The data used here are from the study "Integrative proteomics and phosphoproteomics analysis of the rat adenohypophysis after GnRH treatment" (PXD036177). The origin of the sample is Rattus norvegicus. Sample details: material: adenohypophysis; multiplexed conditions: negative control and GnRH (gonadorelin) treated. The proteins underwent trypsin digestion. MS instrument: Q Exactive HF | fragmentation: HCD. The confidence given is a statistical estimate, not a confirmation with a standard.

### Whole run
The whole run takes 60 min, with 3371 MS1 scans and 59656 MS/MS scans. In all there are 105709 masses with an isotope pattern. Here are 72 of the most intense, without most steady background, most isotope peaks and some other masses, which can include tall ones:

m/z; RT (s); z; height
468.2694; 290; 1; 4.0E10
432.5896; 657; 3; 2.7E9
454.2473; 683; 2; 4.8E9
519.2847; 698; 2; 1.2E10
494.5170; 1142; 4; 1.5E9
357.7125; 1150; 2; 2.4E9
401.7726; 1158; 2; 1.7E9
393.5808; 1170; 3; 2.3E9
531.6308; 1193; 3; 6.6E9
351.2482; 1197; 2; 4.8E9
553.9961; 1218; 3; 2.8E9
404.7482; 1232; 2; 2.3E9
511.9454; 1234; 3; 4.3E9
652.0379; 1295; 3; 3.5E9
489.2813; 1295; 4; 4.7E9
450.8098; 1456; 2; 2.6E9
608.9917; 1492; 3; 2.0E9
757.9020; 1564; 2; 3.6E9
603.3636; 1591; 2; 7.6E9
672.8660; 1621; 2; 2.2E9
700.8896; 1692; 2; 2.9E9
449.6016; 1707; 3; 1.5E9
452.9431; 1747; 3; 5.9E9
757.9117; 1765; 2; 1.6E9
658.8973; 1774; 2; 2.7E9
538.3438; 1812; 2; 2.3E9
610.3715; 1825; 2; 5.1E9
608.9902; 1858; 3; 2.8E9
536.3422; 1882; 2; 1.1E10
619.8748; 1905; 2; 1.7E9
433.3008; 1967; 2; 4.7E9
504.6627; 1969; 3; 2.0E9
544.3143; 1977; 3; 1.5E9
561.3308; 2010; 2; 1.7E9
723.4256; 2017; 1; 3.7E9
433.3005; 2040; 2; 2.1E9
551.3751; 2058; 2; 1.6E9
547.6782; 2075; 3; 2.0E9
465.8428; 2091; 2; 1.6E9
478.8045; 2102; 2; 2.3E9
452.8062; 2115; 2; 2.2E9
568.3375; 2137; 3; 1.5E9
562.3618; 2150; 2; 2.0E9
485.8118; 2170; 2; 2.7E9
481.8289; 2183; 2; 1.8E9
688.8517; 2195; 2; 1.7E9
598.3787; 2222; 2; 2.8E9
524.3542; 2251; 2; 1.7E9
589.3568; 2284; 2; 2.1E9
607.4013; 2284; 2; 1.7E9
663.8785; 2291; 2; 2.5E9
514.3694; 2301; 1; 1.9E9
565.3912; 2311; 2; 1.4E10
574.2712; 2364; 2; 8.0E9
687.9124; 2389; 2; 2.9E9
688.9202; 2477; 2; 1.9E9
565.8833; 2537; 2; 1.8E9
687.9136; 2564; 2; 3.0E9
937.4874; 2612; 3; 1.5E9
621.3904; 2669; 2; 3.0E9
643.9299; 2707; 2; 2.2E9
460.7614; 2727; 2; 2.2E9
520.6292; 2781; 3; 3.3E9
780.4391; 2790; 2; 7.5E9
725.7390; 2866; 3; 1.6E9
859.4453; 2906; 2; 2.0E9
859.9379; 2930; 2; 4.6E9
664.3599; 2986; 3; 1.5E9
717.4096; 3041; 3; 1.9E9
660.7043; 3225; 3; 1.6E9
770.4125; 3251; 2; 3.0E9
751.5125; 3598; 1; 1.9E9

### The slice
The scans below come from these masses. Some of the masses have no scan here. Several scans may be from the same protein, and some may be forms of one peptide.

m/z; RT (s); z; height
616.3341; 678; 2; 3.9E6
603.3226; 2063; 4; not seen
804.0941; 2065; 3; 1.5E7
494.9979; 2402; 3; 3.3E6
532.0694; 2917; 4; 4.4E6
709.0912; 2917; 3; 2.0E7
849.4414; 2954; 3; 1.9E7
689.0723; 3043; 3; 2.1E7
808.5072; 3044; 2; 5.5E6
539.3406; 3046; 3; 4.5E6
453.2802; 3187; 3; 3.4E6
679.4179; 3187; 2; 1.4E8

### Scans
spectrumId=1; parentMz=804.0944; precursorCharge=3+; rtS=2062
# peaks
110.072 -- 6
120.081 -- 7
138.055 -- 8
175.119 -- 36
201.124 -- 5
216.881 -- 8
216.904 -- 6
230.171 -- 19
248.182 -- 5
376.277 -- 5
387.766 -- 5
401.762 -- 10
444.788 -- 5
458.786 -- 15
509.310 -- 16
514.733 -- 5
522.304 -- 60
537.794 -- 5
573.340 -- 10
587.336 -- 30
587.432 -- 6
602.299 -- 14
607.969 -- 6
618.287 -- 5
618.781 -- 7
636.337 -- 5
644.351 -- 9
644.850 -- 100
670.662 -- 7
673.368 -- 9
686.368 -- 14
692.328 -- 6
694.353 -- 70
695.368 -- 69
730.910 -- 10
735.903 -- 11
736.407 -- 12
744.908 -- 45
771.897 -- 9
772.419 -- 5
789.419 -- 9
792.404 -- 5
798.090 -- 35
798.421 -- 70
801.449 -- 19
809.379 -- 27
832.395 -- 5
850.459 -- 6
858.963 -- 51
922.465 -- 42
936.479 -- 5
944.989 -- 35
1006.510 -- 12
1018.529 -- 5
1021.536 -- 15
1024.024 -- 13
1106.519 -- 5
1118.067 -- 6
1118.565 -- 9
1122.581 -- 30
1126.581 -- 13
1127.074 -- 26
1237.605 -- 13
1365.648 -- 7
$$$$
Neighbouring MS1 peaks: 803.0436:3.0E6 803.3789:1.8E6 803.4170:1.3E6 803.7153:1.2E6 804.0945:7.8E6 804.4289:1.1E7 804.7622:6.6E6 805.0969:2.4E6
Sequence: (tmt)-K(tmt)SQNEQDTVLDGDFTVR - high
Fragment ions:
| m/z | ion |
|---|---|
| 644.850 | b7^2 |
| 694.353 | y6 |
| 798.421 | precursor-NH3^3 |
| 695.368 | b8^2 |
| 522.304 | y4 |
| 858.963 | b11^2 |
| 744.908 | b9^2 |
| 922.465 | y8 |
| 175.119 | y1 |
| 798.090 | precursor-H2O^3 |
| 944.989 | b13^2 |
| 1122.581 | y10 |
| 587.336 | b6^2 |
| 809.379 | y7 |
| 801.449 | b10^2 |
| 230.171 | tag ion |
| 1021.536 | y9 |
| 458.786 | b4^2 |
| 686.368 | b8-H2O^2 |
| 1237.605 | y11 |
| 736.407 | b9-H2O^2 13C |
| 735.903 | b9-H2O^2 |
| 401.762 | b3^2 |
| 120.081 | imm F |
| 850.459 | b11-NH3^2 |
| 587.432 | b1 |
| 636.337 | b7-NH3^2 |
| 936.479 | b13-NH3^2 |
| 1018.529 | b14^2 |
| 201.124 | int(TV) |

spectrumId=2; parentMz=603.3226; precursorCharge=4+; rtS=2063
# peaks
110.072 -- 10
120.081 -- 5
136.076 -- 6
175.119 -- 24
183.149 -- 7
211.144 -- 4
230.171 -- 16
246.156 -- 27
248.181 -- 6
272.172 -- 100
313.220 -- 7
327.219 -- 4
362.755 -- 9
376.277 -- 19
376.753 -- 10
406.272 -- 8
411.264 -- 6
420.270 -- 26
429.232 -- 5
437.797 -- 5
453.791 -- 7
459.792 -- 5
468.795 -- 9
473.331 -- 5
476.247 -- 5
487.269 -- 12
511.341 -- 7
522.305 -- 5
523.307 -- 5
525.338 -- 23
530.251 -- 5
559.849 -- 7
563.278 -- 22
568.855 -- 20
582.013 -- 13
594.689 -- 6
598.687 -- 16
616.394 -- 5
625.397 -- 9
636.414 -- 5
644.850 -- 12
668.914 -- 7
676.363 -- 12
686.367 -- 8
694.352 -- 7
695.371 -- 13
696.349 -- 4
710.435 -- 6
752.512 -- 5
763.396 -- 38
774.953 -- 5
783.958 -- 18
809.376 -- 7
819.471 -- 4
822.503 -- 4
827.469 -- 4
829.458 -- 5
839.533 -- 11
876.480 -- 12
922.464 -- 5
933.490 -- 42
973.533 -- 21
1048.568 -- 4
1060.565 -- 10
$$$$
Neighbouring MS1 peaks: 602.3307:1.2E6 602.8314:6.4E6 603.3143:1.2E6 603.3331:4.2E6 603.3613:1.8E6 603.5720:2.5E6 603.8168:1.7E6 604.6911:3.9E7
The same neutral mass as scan 1, at another charge and at about the same time. The peaks in common include that scan's b7^2, b8^2, y1, y4, y6, y7 and y8.
Sequence: (tmt)-K(tmt)SQNEQDTVLDGDFTVR - fairly high
Fragment ions:
| m/z | ion |
|---|---|
| 175.119 | y1 |
| 230.171 | tag ion |
| 695.371 | b8^2 |
| 644.850 | b7^2 |
| 686.367 | b8-H2O^2 |
| 809.376 | y7 |
| 694.352 | y6 |
| 523.307 | b5^2 |
| 922.464 | y8 |
| 522.305 | y4 |
| 120.081 | imm F |

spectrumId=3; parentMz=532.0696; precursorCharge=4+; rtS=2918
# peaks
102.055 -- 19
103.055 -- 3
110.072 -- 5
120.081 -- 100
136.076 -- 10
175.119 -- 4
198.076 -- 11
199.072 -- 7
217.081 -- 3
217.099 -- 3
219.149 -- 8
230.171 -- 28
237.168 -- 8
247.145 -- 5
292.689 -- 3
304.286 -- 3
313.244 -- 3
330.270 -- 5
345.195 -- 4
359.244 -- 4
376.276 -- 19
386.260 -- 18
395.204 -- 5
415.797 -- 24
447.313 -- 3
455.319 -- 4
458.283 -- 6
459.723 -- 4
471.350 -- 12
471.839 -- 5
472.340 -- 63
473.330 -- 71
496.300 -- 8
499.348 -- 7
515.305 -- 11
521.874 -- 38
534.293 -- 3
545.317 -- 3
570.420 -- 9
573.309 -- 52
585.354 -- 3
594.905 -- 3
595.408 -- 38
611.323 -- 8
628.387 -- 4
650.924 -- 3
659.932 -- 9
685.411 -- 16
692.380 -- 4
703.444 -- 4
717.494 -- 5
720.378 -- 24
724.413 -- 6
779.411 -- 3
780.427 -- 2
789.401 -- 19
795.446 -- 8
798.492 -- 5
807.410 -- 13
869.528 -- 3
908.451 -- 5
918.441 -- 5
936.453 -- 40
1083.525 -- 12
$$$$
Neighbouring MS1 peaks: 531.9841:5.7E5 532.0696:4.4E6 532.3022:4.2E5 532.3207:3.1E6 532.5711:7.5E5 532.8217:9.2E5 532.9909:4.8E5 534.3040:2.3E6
Sequence: (tmt)-DLDFSEFVIK(tmt)PK(tmt) - high
Fragment ions:
| m/z | ion |
|---|---|
| 120.081 | imm F |
| 473.330 | y2 |
| 472.340 | y4^2 |
| 573.309 | b3 |
| 936.453 | b6 |
| 521.874 | y5^2 |
| 595.408 | y6^2 |
| 230.171 | tag ion |
| 415.797 | y3^2 |
| 720.378 | b4 |
| 102.055 | imm E |
| 376.276 | y1 |
| 789.401 | b5-H2O |
| 807.410 | b5 |
| 471.350 | int(IK(tmt)) |
| 1083.525 | b7 |
| 570.420 | int(VIK(tmt)) |
| 659.932 | y7^2 |
| 219.149 | int(FV-CO) |
| 237.168 | y2^2 |
| 199.072 | int(SE-H2O) |
| 458.283 | b2 |
| 918.441 | b6-H2O |
| 247.145 | int(FV) |
| 345.195 | b1 |
| 692.380 | a4 |
| 703.444 | y8^2 |
| 455.319 | y2-H2O |
| 650.924 | y7-H2O^2 |
| 217.081 | int(SE) |
| 779.411 | a5 |
| 545.317 | a3 |

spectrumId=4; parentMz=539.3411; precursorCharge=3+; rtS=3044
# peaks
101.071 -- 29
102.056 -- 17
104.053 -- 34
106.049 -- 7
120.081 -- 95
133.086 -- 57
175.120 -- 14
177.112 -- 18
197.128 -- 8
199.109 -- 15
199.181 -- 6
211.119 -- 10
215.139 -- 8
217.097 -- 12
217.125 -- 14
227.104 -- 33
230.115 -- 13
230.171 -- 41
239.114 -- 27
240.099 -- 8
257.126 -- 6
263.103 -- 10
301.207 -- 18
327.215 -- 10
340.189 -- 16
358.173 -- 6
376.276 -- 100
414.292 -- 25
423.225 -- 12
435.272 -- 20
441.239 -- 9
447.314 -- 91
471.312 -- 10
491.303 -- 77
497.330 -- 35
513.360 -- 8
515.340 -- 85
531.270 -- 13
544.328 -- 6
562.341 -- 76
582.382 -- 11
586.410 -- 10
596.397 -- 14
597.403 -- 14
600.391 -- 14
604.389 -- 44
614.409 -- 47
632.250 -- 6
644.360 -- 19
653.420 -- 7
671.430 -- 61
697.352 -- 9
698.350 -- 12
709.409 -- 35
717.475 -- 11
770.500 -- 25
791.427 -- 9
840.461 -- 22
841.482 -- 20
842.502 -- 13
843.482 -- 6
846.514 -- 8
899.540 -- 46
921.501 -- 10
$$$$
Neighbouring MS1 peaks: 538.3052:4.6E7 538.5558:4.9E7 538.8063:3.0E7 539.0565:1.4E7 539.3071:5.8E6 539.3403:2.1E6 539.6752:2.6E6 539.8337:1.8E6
Sequence: (tmt)-AVLSAVELLDK(tmt) - high
Fragment ions:
| m/z | ion |
|---|---|
| 376.276 | y1 |
| 491.303 | y2 |
| 671.430 | b5 |
| 899.540 | b7 |
| 604.389 | y3 |
| 230.171 | tag ion |
| 770.500 | b6 |
| 301.207 | b1 |
| 102.056 | imm E |
| 600.391 | b4 |
| 717.475 | y4 |
| 582.382 | b4-H2O |
| 846.514 | y5 |
| 513.360 | b3 |
| 653.420 | b5-H2O |
Likely also present: (tmt)-ALTVPELTQQMFDAK(tmt) (4+, m/z 538.31): b2 414.292, y2 447.314, b3 515.340, y3 562.341, b4 614.409, y4 709.409

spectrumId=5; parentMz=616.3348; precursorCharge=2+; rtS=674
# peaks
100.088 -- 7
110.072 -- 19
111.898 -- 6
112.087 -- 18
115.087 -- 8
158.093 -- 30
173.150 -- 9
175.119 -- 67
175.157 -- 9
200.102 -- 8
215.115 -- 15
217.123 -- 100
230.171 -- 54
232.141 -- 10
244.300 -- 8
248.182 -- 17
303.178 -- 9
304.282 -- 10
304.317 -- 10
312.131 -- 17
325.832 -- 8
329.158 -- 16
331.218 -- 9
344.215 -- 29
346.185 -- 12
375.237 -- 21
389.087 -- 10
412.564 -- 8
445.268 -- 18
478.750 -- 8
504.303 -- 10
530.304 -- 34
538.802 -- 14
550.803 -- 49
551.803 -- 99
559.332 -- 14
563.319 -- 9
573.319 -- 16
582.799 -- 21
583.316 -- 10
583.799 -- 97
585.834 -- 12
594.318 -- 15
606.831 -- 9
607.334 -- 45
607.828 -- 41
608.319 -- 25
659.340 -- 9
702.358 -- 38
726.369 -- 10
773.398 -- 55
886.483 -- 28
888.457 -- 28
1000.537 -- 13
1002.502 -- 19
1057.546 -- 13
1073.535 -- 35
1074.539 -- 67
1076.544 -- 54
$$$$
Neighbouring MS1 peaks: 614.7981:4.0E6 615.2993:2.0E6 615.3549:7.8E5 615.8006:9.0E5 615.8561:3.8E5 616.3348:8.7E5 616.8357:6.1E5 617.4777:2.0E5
Sequence: (tmt)-NTQEAINGR - high
Fragment ions:
| m/z | ion |
|---|---|
| 175.119 | y1 |
| 773.398 | b5 |
| 230.171 | tag ion |
| 607.334 | precursor-H2O^2 |
| 607.828 | precursor-NH3^2 |
| 702.358 | b4 |
| 530.304 | y5 |
| 158.093 | y1-NH3 |
| 344.215 | b1 |
| 886.483 | b6 |
| 888.457 | y8 |
| 445.268 | b2 |
| 112.087 | imm R-NH3 |
| 329.158 | y3-NH3 |
| 573.319 | b3 |
| 215.115 | y2-NH3 |
| 1057.546 | b8 |
| 1000.537 | b7 |
| 346.185 | y3 |
| 232.141 | y2 |
| 659.340 | y6 |

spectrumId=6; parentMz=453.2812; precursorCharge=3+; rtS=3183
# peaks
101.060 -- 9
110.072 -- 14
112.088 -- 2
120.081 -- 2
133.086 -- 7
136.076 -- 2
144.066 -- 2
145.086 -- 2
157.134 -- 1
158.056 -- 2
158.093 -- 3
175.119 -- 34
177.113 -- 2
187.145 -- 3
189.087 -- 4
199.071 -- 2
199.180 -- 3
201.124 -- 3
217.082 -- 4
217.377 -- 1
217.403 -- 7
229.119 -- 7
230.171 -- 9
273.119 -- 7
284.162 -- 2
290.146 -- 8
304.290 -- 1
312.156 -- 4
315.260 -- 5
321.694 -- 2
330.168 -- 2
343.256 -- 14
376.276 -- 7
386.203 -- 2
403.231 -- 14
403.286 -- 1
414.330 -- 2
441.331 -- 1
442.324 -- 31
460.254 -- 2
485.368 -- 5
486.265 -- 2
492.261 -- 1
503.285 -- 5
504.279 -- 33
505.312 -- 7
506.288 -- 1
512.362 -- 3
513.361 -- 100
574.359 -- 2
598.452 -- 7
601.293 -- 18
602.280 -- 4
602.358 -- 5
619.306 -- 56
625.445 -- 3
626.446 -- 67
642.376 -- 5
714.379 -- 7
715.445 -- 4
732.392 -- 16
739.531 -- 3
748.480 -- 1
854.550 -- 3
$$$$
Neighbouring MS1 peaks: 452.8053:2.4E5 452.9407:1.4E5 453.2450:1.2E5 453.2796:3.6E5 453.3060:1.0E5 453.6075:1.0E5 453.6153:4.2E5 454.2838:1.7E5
Sequence: (tmt)-LVALLDTLDR - high
Fragment ions:
| m/z | ion |
|---|---|
| 513.361 | b3 |
| 626.446 | b4 |
| 619.306 | y5 |
| 175.119 | y1 |
| 504.279 | y4 |
| 442.324 | b2 |
| 601.293 | y5-H2O |
| 732.392 | y6 |
| 403.231 | y3 |
| 343.256 | b1 |
| 230.171 | tag ion |
| 290.146 | y2 |
| 714.379 | y6-H2O |
| 229.119 | int(LD) |
| 273.119 | y2-NH3 |
| 598.452 | a4 |
| 485.368 | a3 |
| 315.260 | a1 |
| 217.082 | int(DT) |
| 189.087 | int(DT-CO) |
| 602.280 | y5-NH3 |
| 312.156 | int(LDT-H2O) |
| 158.093 | y1-NH3 |
| 201.124 | int(LD-CO) |
| 739.531 | b5 |
| 854.550 | b6 |
| 112.088 | imm R-NH3 |
| 330.168 | int(LDT) |
| 414.330 | a2 |
| 386.203 | y3-NH3 |
| 199.071 | int(DT-H2O) |
| 486.265 | y4-H2O |

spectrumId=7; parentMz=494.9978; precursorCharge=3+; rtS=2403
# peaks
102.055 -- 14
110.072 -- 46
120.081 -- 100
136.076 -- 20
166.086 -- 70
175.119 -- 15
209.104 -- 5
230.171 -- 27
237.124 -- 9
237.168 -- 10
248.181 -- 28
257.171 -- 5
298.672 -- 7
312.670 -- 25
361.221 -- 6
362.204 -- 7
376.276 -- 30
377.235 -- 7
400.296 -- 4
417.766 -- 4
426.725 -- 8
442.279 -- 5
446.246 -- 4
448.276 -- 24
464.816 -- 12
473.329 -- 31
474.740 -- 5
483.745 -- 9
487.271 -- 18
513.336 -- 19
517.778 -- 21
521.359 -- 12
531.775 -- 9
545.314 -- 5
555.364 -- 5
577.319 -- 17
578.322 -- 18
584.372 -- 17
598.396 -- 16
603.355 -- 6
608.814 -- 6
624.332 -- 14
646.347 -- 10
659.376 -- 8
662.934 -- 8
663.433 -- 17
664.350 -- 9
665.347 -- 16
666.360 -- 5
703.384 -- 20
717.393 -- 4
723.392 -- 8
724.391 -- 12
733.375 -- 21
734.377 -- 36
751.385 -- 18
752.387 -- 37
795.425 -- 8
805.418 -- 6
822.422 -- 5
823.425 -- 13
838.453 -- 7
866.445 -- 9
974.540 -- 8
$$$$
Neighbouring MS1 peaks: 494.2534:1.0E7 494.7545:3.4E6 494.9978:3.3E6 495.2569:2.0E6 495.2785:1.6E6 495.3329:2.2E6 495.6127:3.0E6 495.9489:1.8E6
Sequence: (tmt)-K(tmt)VIELPGIR - fairly high
Fragment ions:
| m/z | ion |
|---|---|
| 230.171 | tag ion |
| 598.396 | b7^2 |
| 175.119 | y1 |
| 102.055 | imm E |
| 521.359 | b5^2 |
| 464.816 | b4^2 |
| 555.364 | y5 |
| 442.279 | y4 |
| 400.296 | b3^2 |

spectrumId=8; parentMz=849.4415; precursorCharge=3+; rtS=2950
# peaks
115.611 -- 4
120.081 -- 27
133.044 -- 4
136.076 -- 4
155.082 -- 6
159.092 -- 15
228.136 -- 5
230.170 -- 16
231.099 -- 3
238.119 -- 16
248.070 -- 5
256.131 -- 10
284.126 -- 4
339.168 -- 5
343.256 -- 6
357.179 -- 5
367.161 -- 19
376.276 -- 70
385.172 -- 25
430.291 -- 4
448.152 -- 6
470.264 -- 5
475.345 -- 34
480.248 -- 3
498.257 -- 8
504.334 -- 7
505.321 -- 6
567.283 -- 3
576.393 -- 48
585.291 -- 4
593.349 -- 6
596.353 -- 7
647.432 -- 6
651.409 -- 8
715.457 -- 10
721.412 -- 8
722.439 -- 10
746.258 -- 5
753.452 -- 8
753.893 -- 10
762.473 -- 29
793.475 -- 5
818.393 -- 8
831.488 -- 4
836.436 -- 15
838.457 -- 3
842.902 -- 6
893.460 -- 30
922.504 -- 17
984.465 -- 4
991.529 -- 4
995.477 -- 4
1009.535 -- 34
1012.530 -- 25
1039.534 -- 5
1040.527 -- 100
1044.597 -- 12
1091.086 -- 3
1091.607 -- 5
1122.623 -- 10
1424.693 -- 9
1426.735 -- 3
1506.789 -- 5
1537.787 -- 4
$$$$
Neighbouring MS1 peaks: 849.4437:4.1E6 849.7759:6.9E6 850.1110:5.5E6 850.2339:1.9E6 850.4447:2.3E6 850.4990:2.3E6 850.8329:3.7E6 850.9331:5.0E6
Sequence: (tmt)-LSYQDGFPGTEISC(cam)WTVK(tmt) - high
Fragment ions:
| m/z | ion |
|---|---|
| 1040.527 | b7 |
| 376.276 | y1 |
| 576.393 | y3 |
| 1009.535 | y6 |
| 475.345 | y2 |
| 893.460 | b6 |
| 762.473 | y4 |
| 120.081 | imm F |
| 1012.530 | a7 |
| 385.172 | int(PGTE) |
| 922.504 | y5 |
| 238.119 | int(PGT-H2O) |
| 230.170 | tag ion |
| 836.436 | b5 |
| 159.092 | imm W |
| 753.893 | y11^2 |
| 256.131 | int(PGT) |
| 1122.623 | y7 |
| 1424.693 | b11 |
| 498.257 | int(PGTEI) |
| 721.412 | b4 |
| 593.349 | b3 |
| 155.082 | int(PG) |
| 343.256 | b1 |
| 248.070 | int(SC(cam)) |
| 1506.789 | y11 |
| 430.291 | b2 |
| 1537.787 | b12 |
| 991.529 | y6-H2O |
| 585.291 | int(PGTEIS) |
| 136.076 | imm Y |
| 133.044 | imm C(cam) |
| 231.099 | int(TE) |

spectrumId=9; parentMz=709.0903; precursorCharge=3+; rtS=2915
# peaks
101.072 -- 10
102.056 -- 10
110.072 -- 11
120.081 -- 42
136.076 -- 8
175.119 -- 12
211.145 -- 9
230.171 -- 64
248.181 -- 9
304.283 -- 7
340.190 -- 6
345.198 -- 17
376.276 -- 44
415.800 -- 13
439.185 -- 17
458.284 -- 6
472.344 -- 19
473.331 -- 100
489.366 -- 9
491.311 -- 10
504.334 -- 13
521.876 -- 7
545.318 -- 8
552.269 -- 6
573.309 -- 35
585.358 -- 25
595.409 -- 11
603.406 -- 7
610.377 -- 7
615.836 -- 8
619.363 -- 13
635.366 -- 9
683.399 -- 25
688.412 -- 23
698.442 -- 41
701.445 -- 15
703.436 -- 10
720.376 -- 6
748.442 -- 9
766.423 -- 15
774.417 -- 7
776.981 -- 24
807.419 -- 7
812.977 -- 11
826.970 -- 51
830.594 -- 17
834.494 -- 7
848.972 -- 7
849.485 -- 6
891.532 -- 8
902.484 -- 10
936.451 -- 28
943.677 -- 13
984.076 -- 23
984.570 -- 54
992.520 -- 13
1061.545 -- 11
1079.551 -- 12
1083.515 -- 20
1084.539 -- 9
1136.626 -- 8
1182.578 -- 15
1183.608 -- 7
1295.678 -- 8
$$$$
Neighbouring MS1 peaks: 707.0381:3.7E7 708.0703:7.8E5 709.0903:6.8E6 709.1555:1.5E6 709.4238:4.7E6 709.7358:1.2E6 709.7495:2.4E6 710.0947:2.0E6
The same neutral mass as scan 3, in a different charge state and at about the same time. Shared peaks include scan 3's b7, y1, y2, y3^2, y4^2, y5^2, y6^2 and y8^2.
Sequence: (tmt)-DLDFSEFVIK(tmt)PK(tmt) - high
Fragment ions:
| m/z | ion |
|---|---|
| 473.331 | y2 |
| 230.171 | tag ion |
| 826.970 | b10^2 |
| 376.276 | y1 |
| 120.081 | imm F |
| 573.309 | b3 |
| 936.451 | b6 |
| 776.981 | y9^2 |
| 1083.515 | b7 |
| 472.344 | y4^2 |
| 345.198 | b1 |
| 830.594 | y3 |
| 1182.578 | b8 |
| 943.677 | y4 |
| 415.800 | y3^2 |
| 595.409 | y6^2 |
| 102.056 | imm E |
| 703.436 | y8^2 |
| 1295.678 | b9 |
| 545.318 | a3 |
| 521.876 | y5^2 |
| 834.494 | y10^2 |
| 807.419 | b5 |
| 458.284 | b2 |
| 720.376 | b4 |

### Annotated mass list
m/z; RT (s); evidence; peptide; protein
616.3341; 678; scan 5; (tmt)-NTQEAINGR; Itih4
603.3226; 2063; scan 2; (tmt)-K(tmt)SQNEQDTVLDGDFTVR; Itih4
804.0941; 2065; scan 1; (tmt)-K(tmt)SQNEQDTVLDGDFTVR; Itih4
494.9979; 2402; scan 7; (tmt)-K(tmt)VIELPGIR; Usp11
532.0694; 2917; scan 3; (tmt)-DLDFSEFVIK(tmt)PK(tmt); Usp11
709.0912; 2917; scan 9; (tmt)-DLDFSEFVIK(tmt)PK(tmt); Usp11
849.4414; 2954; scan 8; (tmt)-LSYQDGFPGTEISC(cam)WTVK(tmt); Itih4
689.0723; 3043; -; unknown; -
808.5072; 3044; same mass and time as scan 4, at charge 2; (tmt)-AVLSAVELLDK(tmt); Itih4
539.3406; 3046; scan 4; (tmt)-AVLSAVELLDK(tmt); Itih4
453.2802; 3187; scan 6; (tmt)-LVALLDTLDR; Ptpa
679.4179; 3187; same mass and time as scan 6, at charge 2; (tmt)-LVALLDTLDR; Ptpa

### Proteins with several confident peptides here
- Scans 1, 2, 4, 5 and 8: 4 peptides of Inter alpha-trypsin inhibitor, heavy chain 4 (Itih4, F7EYF5). These scans cover residues 224-240, 355-365, 401-409 and 915-932 of its 933 residues.
- Scans 3, 7 and 9: 2 peptides of Ubiquitin carboxyl-terminal hydrolase 11 (Usp11, Q5D006). These scans cover residues 131-139 and 810-821 of its 921 residues.